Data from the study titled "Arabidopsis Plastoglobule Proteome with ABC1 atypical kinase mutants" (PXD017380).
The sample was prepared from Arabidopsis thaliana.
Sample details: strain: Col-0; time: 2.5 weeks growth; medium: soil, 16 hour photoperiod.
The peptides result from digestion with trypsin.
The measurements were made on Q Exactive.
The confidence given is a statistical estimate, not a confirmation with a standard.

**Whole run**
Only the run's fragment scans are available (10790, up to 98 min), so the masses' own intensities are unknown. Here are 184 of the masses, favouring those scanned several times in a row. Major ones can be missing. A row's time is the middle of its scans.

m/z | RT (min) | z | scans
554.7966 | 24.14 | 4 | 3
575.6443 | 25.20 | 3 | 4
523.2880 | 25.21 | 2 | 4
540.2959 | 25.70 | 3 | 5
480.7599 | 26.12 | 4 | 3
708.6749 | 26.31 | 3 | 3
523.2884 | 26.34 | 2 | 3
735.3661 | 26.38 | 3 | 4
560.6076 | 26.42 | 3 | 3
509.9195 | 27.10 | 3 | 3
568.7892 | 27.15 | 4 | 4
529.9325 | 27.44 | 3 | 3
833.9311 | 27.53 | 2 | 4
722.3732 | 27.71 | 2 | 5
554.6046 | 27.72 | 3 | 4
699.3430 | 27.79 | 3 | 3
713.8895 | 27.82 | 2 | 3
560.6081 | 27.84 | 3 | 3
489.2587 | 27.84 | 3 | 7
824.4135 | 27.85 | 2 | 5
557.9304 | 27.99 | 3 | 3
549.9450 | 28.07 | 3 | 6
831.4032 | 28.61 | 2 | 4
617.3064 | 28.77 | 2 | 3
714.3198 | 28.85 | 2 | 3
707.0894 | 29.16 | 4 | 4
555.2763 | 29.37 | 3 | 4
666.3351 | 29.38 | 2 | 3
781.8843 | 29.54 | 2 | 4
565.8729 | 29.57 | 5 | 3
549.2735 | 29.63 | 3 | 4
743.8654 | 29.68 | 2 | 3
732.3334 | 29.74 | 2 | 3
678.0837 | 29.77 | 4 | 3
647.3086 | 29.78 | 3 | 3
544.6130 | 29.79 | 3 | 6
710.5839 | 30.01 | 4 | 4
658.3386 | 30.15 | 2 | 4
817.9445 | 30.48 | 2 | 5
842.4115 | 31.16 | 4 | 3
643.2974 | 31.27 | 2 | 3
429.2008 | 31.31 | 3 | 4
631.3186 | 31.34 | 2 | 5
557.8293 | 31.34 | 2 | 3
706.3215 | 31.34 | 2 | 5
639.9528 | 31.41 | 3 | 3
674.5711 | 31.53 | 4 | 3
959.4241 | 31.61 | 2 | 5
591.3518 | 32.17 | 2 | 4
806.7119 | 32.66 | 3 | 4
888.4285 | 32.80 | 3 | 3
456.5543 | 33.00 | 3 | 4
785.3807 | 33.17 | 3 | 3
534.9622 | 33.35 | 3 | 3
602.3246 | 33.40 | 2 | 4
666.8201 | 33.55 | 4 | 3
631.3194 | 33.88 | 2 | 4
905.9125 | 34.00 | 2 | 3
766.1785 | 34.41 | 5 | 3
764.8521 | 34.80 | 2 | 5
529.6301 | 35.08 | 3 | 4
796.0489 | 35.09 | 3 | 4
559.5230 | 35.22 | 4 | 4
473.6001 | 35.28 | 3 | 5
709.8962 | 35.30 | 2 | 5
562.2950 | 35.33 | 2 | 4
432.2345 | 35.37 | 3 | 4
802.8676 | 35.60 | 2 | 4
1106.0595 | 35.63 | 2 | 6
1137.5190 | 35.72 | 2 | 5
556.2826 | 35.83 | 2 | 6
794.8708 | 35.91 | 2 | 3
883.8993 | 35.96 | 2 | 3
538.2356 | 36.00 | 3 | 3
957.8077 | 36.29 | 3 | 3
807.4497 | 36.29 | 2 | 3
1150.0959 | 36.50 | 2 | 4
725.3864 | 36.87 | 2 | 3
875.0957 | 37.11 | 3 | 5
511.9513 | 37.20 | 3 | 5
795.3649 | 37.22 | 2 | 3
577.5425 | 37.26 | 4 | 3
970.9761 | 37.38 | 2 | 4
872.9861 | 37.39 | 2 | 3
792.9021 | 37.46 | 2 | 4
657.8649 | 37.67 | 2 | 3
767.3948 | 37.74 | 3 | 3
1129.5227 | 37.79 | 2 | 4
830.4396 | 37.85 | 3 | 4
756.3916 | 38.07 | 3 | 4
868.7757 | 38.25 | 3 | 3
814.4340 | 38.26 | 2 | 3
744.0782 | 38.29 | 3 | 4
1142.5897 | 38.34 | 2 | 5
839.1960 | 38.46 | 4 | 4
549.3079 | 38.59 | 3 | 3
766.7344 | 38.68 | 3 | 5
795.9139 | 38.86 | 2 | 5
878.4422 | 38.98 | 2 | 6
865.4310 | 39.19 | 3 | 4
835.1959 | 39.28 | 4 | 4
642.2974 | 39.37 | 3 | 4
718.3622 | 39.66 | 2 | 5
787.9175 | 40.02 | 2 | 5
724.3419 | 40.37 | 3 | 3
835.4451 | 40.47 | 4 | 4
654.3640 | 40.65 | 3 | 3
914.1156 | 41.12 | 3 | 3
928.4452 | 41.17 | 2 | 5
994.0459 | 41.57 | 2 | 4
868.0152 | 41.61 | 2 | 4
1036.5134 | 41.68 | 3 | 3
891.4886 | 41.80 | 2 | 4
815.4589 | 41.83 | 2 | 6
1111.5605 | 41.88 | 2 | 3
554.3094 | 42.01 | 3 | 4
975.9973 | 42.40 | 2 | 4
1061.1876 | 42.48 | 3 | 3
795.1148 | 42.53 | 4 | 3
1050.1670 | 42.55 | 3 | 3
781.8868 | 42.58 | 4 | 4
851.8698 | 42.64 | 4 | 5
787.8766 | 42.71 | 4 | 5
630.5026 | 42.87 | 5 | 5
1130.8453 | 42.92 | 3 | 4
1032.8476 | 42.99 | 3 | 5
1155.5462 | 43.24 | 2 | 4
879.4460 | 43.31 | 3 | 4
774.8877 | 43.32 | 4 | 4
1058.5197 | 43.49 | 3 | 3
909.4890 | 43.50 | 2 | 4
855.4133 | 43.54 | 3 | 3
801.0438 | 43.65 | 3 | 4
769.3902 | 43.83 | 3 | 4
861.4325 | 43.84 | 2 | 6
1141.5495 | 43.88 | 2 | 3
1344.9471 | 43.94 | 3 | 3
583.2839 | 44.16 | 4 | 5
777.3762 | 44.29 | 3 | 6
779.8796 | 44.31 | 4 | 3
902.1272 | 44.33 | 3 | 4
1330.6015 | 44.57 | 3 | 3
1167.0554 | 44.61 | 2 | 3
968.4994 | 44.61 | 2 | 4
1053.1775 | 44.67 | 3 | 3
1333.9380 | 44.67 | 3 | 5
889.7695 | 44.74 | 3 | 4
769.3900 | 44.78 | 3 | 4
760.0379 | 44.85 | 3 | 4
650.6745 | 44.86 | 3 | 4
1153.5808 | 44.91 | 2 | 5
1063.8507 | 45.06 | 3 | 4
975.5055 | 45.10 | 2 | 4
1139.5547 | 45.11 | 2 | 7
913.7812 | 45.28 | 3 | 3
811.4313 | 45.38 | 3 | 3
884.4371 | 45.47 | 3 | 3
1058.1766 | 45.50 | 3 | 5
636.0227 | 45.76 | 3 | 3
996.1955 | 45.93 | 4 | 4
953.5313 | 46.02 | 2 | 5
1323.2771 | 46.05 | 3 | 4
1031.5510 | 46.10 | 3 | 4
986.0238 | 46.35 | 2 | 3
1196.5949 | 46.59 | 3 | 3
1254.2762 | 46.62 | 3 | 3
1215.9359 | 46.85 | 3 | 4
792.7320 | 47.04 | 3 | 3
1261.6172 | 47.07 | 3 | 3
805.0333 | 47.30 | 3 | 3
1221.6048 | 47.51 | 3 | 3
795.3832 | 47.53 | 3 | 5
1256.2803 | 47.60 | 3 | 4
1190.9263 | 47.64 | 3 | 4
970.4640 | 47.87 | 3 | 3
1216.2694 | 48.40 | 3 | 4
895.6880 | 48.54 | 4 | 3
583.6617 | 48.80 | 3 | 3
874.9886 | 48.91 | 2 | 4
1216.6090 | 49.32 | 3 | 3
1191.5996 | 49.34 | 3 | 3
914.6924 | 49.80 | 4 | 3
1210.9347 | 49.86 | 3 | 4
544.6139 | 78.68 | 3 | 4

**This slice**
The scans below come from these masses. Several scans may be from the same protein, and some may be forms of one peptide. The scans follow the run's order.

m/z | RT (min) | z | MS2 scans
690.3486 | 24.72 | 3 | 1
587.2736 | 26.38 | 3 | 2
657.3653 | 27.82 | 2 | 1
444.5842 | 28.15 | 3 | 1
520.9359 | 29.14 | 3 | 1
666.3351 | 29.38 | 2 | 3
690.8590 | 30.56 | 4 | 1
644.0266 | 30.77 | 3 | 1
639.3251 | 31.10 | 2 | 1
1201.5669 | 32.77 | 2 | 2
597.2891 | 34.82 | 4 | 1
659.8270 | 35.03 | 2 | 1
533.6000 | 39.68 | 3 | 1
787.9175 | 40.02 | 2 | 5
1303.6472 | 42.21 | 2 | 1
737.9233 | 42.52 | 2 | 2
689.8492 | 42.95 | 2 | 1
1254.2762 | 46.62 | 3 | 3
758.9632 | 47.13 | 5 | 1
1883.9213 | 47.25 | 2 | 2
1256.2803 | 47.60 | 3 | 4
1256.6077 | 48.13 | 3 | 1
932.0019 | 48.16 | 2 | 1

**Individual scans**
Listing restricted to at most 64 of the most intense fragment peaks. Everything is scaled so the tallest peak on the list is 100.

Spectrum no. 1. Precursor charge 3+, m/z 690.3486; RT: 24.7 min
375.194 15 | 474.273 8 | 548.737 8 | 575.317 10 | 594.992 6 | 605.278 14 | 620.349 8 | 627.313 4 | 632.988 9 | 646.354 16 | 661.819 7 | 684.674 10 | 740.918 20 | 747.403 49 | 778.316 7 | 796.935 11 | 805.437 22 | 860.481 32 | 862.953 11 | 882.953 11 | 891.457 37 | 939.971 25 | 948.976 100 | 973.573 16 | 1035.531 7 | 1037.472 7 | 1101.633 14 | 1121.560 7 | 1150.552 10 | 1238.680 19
Match: TADGDEGGKHQLITATVNGGK
Probability: 99%
Alternatives: none close
Fragment matches: 375.194 = y4 | 474.273 = y5 | 548.737 = b11++ | 575.317 = y6 | 605.278 = b12++ | 632.988 = y19+++ | 646.354 = y7 | 661.819 = b13++ | 684.674 = parent-NH3+++ | 740.918 = y15++ | 747.403 = y8 | 796.935 = y16-NH3++ | 805.437 = y16++ | 860.481 = y9 | 862.953 = y17++ | 882.953 = y18-NH3++ | 891.457 = y18++ | 939.971 = y19-H2O++ | 948.976 = y19++ | 973.573 = y10 | 1101.633 = y11 | 1238.680 = y12

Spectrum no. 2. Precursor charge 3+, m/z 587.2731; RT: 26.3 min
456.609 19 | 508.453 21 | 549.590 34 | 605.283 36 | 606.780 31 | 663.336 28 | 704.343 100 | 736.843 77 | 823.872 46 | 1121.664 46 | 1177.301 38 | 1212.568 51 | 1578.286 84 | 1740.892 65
Match: IC[+71.0371]M[+15.9949]LGDAQHVEEAEK
Probability: 90%
Alternatives: none close
Fragment matches: 605.283 = b5 | 606.780 = y11++ | 663.336 = y12++ | 704.343 = y6 | 736.843 = y13++ | 823.872 = y14++ | 1212.568 = y11

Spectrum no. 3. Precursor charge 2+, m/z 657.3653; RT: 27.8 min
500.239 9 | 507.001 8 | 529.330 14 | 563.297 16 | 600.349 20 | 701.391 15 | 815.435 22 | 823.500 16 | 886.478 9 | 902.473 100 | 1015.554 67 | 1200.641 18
Match: IGQLSNTAASVPR
Probability: 99%
Alternatives: none close
Fragment matches: 563.297 = y11-H2O++ | 600.349 = y6 | 701.391 = y7 | 815.435 = y8 | 902.473 = y9 | 1015.554 = y10 | 1200.641 = y12

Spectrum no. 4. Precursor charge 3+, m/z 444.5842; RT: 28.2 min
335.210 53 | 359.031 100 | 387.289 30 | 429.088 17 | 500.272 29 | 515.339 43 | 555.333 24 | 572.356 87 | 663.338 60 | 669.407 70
Match: KEIEYPGQVLR
Probability: 90%
Alternatives: none close
Fragment matches: 335.210 = y6++ | 500.272 = b4 | 515.339 = y4 | 555.333 = y5-NH3 | 572.356 = y5 | 663.338 = b5 | 669.407 = y6

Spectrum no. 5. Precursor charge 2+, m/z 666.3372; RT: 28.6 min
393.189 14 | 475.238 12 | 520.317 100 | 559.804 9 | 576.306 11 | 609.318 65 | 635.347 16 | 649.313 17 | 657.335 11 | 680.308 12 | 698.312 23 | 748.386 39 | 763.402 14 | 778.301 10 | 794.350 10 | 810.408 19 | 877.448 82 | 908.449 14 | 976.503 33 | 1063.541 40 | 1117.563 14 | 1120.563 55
Match: NPGSVNQDP[Oxidation]IFK
Probability: 70%
Alternatives: none close
Fragment matches: 520.317 = y4 | 609.318 = y11++ | 635.347 = y5 | 657.335 = parent-H2O++ | 680.308 = b7-NH3 | 763.402 = y6 | 794.350 = b8-H2O | 877.448 = y7 | 976.503 = y8 | 1063.541 = y9 | 1120.563 = y10

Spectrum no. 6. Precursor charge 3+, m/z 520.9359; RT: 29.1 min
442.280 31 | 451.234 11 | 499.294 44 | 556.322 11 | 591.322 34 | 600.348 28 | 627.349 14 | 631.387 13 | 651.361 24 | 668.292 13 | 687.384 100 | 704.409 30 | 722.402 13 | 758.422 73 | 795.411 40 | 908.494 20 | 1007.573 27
Match: ATSSVEEVASTGPGIR
Probability: 90%
Alternatives: none close
Fragment matches: 442.280 = y4 | 600.348 = y6 | 687.384 = y7 | 758.422 = y8

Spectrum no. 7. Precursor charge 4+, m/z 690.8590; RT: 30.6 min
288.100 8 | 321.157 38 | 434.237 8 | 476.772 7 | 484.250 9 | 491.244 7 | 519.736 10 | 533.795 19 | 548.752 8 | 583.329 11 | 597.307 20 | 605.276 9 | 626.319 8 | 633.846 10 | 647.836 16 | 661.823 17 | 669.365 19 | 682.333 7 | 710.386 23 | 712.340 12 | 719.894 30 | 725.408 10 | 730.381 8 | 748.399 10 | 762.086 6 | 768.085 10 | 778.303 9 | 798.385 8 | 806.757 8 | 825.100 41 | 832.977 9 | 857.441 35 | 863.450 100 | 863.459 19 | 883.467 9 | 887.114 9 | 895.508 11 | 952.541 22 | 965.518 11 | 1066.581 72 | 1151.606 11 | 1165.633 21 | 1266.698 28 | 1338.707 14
Relative to scan 1, this peptide measures about 691.38 Da heavier. The peaks in common include that scan's b12++ and b13++. Shifted by that mass, divided by the ion's charge: that scan's y4 to 1066.581 (y9 here), y5 to 1165.633 (y10 here), y6 to 1266.698 (y11 here), y19+++ to 863.450 (y24+++ here).
Match: TADGDEGGKHQLITATVNGGKLYIC[+71.0371]K
Probability: 90%
Alternatives: none close
Fragment matches: 321.157 = y2 | 434.237 = y3 | 476.772 = y8++ | 533.795 = y9++ | 583.329 = y10++ | 597.307 = y4 | 605.276 = b12++ | 633.846 = y11++ | 647.836 = y24++++ | 661.823 = b13++ | 669.365 = y12++ | 710.386 = y5 | 712.340 = b14++ | 719.894 = y13++ | 798.385 = b16++ | 825.100 = y23+++ | 832.977 = y15++ | 863.450 = y24+++ | 887.114 = y25+++ | 895.508 = y7 | 952.541 = y8 | 965.518 = y17++ | 1066.581 = y9 | 1165.633 = y10 | 1266.698 = y11

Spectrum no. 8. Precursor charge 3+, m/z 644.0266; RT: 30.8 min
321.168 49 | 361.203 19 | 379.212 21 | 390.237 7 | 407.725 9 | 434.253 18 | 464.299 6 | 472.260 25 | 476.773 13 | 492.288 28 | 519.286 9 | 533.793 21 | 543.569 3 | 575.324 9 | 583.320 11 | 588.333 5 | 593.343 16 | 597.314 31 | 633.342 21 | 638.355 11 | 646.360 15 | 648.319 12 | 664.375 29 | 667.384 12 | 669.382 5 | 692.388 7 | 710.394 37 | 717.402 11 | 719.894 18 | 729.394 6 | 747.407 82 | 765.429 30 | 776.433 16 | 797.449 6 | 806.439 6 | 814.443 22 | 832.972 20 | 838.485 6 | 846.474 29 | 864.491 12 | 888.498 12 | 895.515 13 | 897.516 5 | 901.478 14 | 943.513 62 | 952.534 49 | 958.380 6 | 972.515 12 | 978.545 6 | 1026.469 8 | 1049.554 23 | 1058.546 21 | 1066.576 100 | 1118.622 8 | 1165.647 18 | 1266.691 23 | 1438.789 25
Relative to scan 7, the neutral mass is about 830.35 Da lighter. Recurring here: that scan's y8++, y9, y9++, y10, y10++, y11, y13++ and y15++.
Match: HQLITATVNGGKLYIC[+71.0371]K
Probability: 90%
Alternatives: none close
Fragment matches: 361.203 = b3-H2O | 379.212 = b3 | 464.299 = a4 | 476.773 = y8++ | 492.288 = b4 | 533.793 = y9++ | 575.324 = b5-H2O | 583.320 = y10++ | 593.343 = b5 | 597.314 = y4 | 638.355 = parent-NH3+++ | 646.360 = b6-H2O | 664.375 = b6 | 667.384 = b13++ | 710.394 = y5 | 719.894 = y13++ | 747.407 = b7-H2O | 765.429 = b7 | 776.433 = y14++ | 832.972 = y15++ | 838.485 = y6 | 846.474 = b8-H2O | 864.491 = b8 | 888.498 = y16-NH3++ | 895.515 = y7 | 952.534 = y8 | 978.545 = b9 | 1049.554 = y9-NH3 | 1066.576 = y9 | 1165.647 = y10 | 1266.691 = y11 | 1438.789 = y13

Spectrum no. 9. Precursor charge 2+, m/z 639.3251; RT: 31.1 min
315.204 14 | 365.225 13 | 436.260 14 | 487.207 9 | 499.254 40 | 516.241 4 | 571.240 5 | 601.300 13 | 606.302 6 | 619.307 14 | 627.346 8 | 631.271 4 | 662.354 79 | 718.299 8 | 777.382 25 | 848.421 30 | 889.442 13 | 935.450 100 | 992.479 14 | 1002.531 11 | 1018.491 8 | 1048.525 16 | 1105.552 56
Match: TAGLSADPEAFAK
Probability: 99%
Alternatives: none close
Fragment matches: 365.225 = y3 | 436.260 = y4 | 662.354 = y6 | 777.382 = y7 | 848.421 = y8 | 935.450 = y9 | 1048.525 = y10 | 1105.552 = y11

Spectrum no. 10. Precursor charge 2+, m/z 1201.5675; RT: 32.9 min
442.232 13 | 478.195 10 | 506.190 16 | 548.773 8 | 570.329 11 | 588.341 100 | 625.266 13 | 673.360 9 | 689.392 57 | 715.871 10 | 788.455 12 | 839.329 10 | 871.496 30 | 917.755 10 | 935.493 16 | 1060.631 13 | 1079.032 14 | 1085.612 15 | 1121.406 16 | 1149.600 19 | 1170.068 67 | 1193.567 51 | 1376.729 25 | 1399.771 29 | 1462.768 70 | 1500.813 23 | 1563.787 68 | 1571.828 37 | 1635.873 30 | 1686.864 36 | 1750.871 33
Match: FEDNFDATSNLNVM[Oxidation]VTPTDKK
Probability: 90%
Alternatives: none close
Fragment matches: 442.232 = int(PTDK) | 478.195 = a4 | 506.190 = b4 | 570.329 = y5-H2O | 588.341 = y5 | 689.392 = y6 | 788.455 = y7 | 839.329 = b7 | 871.496 = y8-CH4SO | 935.493 = y8 | 1462.768 = y13 | 1563.787 = y14

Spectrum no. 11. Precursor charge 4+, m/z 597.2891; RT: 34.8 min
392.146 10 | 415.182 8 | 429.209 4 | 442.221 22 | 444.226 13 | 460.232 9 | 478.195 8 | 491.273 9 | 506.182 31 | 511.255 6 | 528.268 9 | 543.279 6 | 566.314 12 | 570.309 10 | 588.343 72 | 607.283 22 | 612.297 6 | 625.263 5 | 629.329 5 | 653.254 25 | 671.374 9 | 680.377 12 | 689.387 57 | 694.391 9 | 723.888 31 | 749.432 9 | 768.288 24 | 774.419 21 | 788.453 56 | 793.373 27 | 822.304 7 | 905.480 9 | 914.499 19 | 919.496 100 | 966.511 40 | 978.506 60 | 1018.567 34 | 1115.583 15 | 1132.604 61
Against scan 10, this peptide measures about 15.99 Da lighter. Shared peaks include that scan's b4, y5, y6 and y7. Moved by the same mass: scan 10's y8 to 919.496.
Match: FEDNFDATSNLNVMVTPTDKK
Probability: 99%
Alternatives: none close
Fragment matches: 392.146 = b3 | 415.182 = int(TPTD) | 429.209 = int(SNLN) | 444.226 = int(NVMV) | 478.195 = a4 | 506.182 = b4 | 588.343 = y5 | 625.263 = a5 | 653.254 = b5 | 671.374 = y6-H2O | 680.377 = y12++ | 689.387 = y6 | 723.888 = y13++ | 768.288 = b6 | 774.419 = y14++ | 788.453 = y7 | 822.304 = b7-NH3 | 919.496 = y8 | 1018.567 = y9 | 1115.583 = y10-NH3 | 1132.604 = y10

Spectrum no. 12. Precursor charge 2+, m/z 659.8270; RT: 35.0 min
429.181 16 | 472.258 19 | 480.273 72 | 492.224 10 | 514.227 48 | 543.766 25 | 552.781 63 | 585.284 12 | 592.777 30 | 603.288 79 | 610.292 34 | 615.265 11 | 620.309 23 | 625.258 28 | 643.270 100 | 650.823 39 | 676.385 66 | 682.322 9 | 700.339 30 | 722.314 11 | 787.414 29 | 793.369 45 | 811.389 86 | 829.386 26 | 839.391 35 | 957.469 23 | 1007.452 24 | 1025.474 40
Match: VDFKEPVWFK + an aluminium ion in place of three protons (+23.958 Da) (site open)
Probability: 90%
Alternatives: none close
Fragment matches: 472.258 = b4-H2O | 552.781 = y8++ | 610.292 = y9++ | 625.258 = b5-H2O | 643.270 = b5 | 650.823 = parent-H2O++ | 676.385 = y5 | 722.314 = b6-H2O | 829.386 = y6 | 839.391 = b7 | 1007.452 = b8-H2O | 1025.474 = b8

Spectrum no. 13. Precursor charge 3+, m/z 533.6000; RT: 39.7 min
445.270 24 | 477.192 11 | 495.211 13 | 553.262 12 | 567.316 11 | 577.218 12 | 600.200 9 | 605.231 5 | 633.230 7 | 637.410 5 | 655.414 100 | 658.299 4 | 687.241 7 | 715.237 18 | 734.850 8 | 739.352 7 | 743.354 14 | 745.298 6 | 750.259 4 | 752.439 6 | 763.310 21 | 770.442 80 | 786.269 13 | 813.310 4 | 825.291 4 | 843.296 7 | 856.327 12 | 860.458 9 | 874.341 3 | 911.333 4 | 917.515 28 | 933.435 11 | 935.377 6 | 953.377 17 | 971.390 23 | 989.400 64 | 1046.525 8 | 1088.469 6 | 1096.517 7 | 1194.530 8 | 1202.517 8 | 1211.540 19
Match: IGIINVPEWYDAGK, carrying an aluminium ion in place of three protons (+23.958 Da) at an undetermined site
Probability: 90%
Alternatives: none close
Fragment matches: 495.211 = y8++ | 553.262 = y5 | 658.299 = y11++ | 715.237 = int(PE[Cation:Al]WYD) | 734.850 = y13-NH3++ | 739.352 = y6 | 743.354 = y13++ | 786.269 = int(PE[Cation:Al]WYDA) | 860.458 = b8 | 874.341 = y7-H2O | 971.390 = y8-H2O | 989.400 = y8 | 1046.525 = b9 | 1088.469 = y9 | 1202.517 = y10

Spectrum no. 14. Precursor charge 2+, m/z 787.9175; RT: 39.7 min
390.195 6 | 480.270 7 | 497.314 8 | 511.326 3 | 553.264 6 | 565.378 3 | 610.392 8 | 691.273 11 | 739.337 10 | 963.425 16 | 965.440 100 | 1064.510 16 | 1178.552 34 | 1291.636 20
Relative to scan 13, this peptide measures about 23.96 Da lighter. Shared peaks include that scan's y5 and y6. Shifted by that mass: scan 13's y8 to 965.440, y9 to 1064.510, y10 to 1178.552.
Match: IGIINVPEWYDAGK
Probability: 99%
Alternatives: none close
Fragment matches: 511.326 = b5 | 553.264 = y5 | 610.392 = b6 | 691.273 = int(PEWYD) | 739.337 = y6 | 965.440 = y8 | 1064.510 = y9 | 1178.552 = y10 | 1291.636 = y11

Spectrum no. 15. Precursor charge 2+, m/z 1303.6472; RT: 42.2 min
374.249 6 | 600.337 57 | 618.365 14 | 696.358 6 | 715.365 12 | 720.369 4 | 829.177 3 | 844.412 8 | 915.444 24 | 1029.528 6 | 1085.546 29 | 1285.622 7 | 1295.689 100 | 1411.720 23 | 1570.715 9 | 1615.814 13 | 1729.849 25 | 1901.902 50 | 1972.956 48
Match: YLTGSLAGDNGFDPLGLAEDPENLK
Probability: 90%
Alternatives: none close
Fragment matches: 600.337 = y5 | 715.365 = y6 | 844.412 = y7 | 915.444 = y8 | 1085.546 = y10 | 1295.689 = y12

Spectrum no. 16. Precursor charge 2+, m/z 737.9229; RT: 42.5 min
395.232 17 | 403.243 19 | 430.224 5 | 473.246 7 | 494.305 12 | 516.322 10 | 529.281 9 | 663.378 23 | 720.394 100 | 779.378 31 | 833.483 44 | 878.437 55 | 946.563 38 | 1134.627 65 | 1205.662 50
Match: LGVAGMLLPEVFTK
Probability: 99%
Alternatives: none close
Fragment matches: 395.232 = y3 | 494.305 = y4 | 529.281 = b6 | 720.394 = y6 | 833.483 = y7 | 946.563 = y8 | 1134.627 = y10 | 1205.662 = y11

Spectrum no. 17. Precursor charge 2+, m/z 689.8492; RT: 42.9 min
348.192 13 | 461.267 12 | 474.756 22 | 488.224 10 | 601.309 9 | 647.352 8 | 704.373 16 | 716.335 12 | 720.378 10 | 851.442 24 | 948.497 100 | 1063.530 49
Match: MAIDPFGWLSNK
Probability: 99%
Alternatives: none close
Fragment matches: 348.192 = y3 | 461.267 = y4 | 474.756 = y8++ | 647.352 = y5 | 704.373 = y6 | 851.442 = y7 | 948.497 = y8 | 1063.530 = y9

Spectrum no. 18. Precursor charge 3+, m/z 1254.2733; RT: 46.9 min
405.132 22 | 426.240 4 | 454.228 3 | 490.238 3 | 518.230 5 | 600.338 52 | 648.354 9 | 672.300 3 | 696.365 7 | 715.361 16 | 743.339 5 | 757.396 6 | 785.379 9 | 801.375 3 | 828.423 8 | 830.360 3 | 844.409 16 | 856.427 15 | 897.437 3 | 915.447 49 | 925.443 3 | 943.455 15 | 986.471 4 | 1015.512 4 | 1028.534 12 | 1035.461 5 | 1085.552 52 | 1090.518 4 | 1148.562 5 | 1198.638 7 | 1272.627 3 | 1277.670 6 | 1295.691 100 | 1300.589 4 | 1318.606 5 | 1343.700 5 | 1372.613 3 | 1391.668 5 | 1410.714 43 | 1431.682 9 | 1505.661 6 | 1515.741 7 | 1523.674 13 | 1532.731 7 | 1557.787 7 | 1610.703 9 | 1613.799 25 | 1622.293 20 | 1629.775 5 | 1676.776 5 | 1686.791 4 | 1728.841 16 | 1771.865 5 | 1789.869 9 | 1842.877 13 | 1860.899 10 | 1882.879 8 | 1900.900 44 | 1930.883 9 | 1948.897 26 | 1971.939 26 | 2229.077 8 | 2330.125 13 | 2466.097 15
Compared with scan 15, the neutral mass is about 1154.52 Da heavier. The peaks in common include that scan's y5, y6, y7, y8, y10 and y12.
Match: GEW[Dioxidation]LPGLASPDYLTGSLAGDNGFDPLGLAEDPENLK
Probability: 85%
Alternatives: none close
Fragment matches: 426.240 = int(PGLAS) | 518.230 = b4 | 600.338 = y5 | 648.354 = y12++ | 672.300 = b6 | 715.361 = y6 | 757.396 = a7 | 785.379 = b7 | 828.423 = a8 | 844.409 = y7 | 856.427 = b8 | 897.437 = y8-H2O | 915.447 = y8 | 925.443 = b9-H2O | 943.455 = b9 | 986.471 = y19++ | 1028.534 = y9 | 1085.552 = y10 | 1198.638 = y11 | 1277.670 = y12-H2O | 1295.691 = y12 | 1300.589 = b12-H2O | 1318.606 = b12 | 1410.714 = y13 | 1431.682 = b13 | 1532.731 = b14 | 1557.787 = y14 | 1613.799 = y32-NH3++ | 1622.293 = y32++ | 1676.776 = b16 | 1728.841 = y16 | 1771.865 = b17-H2O | 1789.869 = b17 | 1842.877 = b18-H2O | 1860.899 = b18 | 1882.879 = y18-H2O | 1900.900 = y18 | 1971.939 = y19 | 2229.077 = y22 | 2330.125 = y23 | 2466.097 = b24

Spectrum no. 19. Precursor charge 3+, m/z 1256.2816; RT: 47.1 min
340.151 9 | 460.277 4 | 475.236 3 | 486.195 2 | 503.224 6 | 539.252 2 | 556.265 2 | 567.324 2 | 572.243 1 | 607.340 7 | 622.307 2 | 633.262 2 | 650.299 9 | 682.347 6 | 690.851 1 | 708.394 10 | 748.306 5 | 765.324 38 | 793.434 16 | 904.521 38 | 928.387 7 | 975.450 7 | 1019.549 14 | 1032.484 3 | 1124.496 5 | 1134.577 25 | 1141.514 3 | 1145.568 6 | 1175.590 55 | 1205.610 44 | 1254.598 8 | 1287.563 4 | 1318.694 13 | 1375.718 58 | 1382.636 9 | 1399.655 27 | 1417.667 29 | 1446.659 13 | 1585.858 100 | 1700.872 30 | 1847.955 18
Match: INGLDGVGEGNDLYPGGQYFDPLGLADDPVTFAELK
Probability: 90%
Alternatives: none close
Fragment matches: 460.277 = y4 | 503.224 = int(PGGQY) | 607.340 = y5 | 650.299 = int(PGGQYF) | 708.394 = y6 | 793.434 = y15++ | 904.521 = y8 | 1019.549 = y9 | 1124.496 = b12-NH3 | 1134.577 = y10 | 1141.514 = b12 | 1175.590 = y22++ | 1205.610 = y11 | 1254.598 = b13 | 1318.694 = y12 | 1375.718 = y13 | 1399.655 = b14-H2O | 1417.667 = b14 | 1585.858 = y15 | 1700.872 = y16 | 1847.955 = y17

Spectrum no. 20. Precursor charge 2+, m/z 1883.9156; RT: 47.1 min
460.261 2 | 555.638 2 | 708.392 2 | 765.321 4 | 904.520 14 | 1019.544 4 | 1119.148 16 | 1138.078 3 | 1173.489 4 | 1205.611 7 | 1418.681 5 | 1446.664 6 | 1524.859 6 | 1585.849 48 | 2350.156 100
Same neutral mass as scan 19, at another charge and at about the same time. Recurring here: that scan's y6, y8, y9, y11 and y15.
Match: INGLDGVGEGNDLYPGGQYFDPLGLADDPVTFAELK
Probability: 60%
Alternatives: none close
Fragment matches: 708.392 = y6 | 904.520 = y8 | 1019.544 = y9 | 1205.611 = y11 | 1585.849 = y15 | 2350.156 = y22

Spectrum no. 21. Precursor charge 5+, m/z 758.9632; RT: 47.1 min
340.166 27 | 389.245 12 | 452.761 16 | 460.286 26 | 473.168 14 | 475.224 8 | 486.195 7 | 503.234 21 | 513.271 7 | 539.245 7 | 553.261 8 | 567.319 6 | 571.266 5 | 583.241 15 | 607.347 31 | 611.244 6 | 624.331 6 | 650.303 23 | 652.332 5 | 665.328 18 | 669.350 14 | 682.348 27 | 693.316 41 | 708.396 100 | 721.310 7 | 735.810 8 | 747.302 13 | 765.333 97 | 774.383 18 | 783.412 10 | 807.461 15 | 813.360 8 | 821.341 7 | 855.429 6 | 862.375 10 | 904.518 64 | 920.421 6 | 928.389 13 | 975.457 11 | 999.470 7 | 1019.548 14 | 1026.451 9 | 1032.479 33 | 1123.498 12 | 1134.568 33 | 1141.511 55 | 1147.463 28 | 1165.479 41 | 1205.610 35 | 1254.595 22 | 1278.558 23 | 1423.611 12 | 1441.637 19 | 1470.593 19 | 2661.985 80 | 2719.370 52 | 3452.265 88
Match: INGLDGVGEGNDLYPGGQYFDPLGLADDPVTFAELK, carrying an aluminium ion in place of three protons (+23.958 Da) at an undetermined site
Probability: 40%
Alternatives: none close
Fragment matches: 389.245 = y3 | 452.761 = y8++ | 513.271 = b5 | 553.261 = b6-NH3 | 567.319 = int(PLGLAD) | 607.347 = y5 | 652.332 = b7-NH3 | 669.350 = b7 | 708.396 = y6 | 807.461 = y7 | 855.429 = b9 | 904.518 = y8 | 1019.548 = y9 | 1134.568 = y10 | 1147.463 = b12-H2O | 1165.479 = b12 | 1205.610 = y11 | 1278.558 = b13 | 1423.611 = b14-H2O | 1441.637 = b14

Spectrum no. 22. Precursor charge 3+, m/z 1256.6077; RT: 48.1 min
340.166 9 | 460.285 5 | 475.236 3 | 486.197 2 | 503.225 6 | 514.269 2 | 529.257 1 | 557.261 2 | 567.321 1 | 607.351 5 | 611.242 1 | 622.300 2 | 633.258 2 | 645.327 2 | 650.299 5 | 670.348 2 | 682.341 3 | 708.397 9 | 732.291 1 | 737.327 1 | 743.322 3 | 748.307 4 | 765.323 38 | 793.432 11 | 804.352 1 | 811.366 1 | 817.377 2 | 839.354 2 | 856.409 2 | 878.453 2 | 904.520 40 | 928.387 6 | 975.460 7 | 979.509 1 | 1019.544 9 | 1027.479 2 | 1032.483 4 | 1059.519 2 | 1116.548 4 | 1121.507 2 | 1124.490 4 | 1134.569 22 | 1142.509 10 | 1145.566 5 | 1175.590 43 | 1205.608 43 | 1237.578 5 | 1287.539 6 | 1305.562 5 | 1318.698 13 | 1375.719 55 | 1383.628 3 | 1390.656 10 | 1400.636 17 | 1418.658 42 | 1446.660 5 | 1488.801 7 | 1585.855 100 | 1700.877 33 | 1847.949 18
Compared with scan 19, the neutral mass is about 0.98 Da heavier. Recurring here: that scan's y11, y12, y13, y15, y15++, y16, y17 and y22++. Moved by the same mass: that scan's b12 to 1142.509, b14 to 1418.658.
Match: IN[Deamidated]GLDGVGEGNDLYPGGQYFDPLGLADDPVTFAELK
Probability: 85%
Alternatives: none close
Fragment matches: 340.166 = int(PGGQ) | 460.285 = y4 | 503.225 = int(PGGQY) | 567.321 = int(PLGLAD) | 607.351 = y5 | 645.327 = int(PVTFAE) | 650.299 = int(PGGQYF) | 670.348 = b7 | 708.397 = y6 | 793.432 = y15++ | 856.409 = b9 | 904.520 = y8 | 1019.544 = y9 | 1027.479 = b11 | 1116.548 = y10-H2O | 1124.490 = b12-H2O | 1134.569 = y10 | 1142.509 = b12 | 1175.590 = y22++ | 1205.608 = y11 | 1237.578 = b13-H2O | 1318.698 = y12 | 1375.719 = y13 | 1390.656 = a14 | 1400.636 = b14-H2O | 1418.658 = b14 | 1488.801 = y14 | 1585.855 = y15 | 1700.877 = y16 | 1847.949 = y17

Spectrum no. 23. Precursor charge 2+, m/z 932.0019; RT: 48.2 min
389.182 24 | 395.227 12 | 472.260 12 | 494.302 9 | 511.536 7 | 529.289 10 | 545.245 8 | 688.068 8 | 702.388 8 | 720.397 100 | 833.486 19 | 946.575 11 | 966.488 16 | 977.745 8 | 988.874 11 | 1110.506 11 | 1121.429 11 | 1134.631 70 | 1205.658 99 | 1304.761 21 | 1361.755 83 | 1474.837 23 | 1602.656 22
Relative to scan 16, this peptide measures about 388.16 Da heavier. Shared peaks include that scan's y3, y4, y6, y7, y8, y10 and y11.
Match: WAMLGVAGMLLPEVFTK
Probability: 99%
Alternatives: none close
Fragment matches: 395.227 = y3 | 494.302 = y4 | 702.388 = y6-H2O | 720.397 = y6 | 833.486 = y7 | 946.575 = y8 | 1134.631 = y10 | 1205.658 = y11 | 1304.761 = y12 | 1361.755 = y13 | 1474.837 = y14

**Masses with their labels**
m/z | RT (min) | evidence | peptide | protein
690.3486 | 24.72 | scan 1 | TADGDEGGKHQLITATVNGGK | PSBP1 (or a close relative)
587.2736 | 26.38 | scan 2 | IC[+71.0371]M[+15.9949]LGDAQHVEEAEK | RPL10AA (or a close relative)
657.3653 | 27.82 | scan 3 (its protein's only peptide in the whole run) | IGQLSNTAASVPR | BXL6 (rests on one peptide)
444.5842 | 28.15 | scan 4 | KEIEYPGQVLR | PSBP1
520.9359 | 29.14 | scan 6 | ATSSVEEVASTGPGIR | GLO2 (or a close relative)
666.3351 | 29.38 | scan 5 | NPGSVNQDP[Oxidation]IFK (uncertain) | LHCA4, if the peptide is right
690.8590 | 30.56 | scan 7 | TADGDEGGKHQLITATVNGGKLYIC[+71.0371]K | PSBP1 (or a close relative)
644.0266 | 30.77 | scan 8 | HQLITATVNGGKLYIC[+71.0371]K | PSBP1 (or a close relative)
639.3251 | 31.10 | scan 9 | TAGLSADPEAFAK | LHCB3
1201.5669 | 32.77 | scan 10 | FEDNFDATSNLNVM[Oxidation]VTPTDKK | PSBP1
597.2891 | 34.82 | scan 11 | FEDNFDATSNLNVMVTPTDKK | PSBP1
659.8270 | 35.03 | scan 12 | VDFKEPVWFK with an aluminium ion in place of three protons (+23.958 Da) (unlocalised) | LHCB3
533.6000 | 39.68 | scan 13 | IGIINVPEWYDAGK + an aluminium ion in place of three protons (+23.958 Da) (site open) | LHCA4
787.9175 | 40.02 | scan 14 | IGIINVPEWYDAGK | LHCA4
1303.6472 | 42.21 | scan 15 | YLTGSLAGDNGFDPLGLAEDPENLK | LHCA4
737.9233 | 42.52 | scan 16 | LGVAGMLLPEVFTK | LHCA4
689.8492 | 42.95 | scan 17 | MAIDPFGWLSNK | PXG3
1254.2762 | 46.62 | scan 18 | GEW[Dioxidation]LPGLASPDYLTGSLAGDNGFDPLGLAEDPENLK | LHCA4
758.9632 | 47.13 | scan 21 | INGLDGVGEGNDLYPGGQYFDPLGLADDPVTFAELK and an aluminium ion in place of three protons (+23.958 Da), position not fixed by the fragments (only a guess) | LHCB3, if the peptide is right
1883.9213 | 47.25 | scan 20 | INGLDGVGEGNDLYPGGQYFDPLGLADDPVTFAELK (uncertain) | LHCB3, if the peptide is right
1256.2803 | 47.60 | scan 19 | INGLDGVGEGNDLYPGGQYFDPLGLADDPVTFAELK | LHCB3
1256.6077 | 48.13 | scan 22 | IN[Deamidated]GLDGVGEGNDLYPGGQYFDPLGLADDPVTFAELK | LHCB3
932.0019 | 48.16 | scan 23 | WAMLGVAGMLLPEVFTK | LHCA4

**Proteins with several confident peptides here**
- Scans 1, 4, 7, 8, 10 and 11: 5 peptides of Oxygen-evolving enhancer protein 2-1, chloroplastic (PSBP1, Q42029). These scans cover residues 115-146 and 212-237 of its 263 residues. 3 of the peptides could also come from a close relative.
- Scans 9, 12, 19 and 22: 3 peptides of Chlorophyll a-b binding protein 3, chloroplastic (LHCB3, Q9S7M0). These scans cover residues 79-91, 122-131 and 175-210 of its 265 residues. Scans 20 and 21 may belong here too.
- Scans 13, 14, 15, 16, 18 and 23: 5 peptides of Chlorophyll a-b binding protein 4, chloroplastic (LHCA4, P27521). These scans cover residues 55-90 and 102-132 of its 251 residues. Scan 5 may belong here too.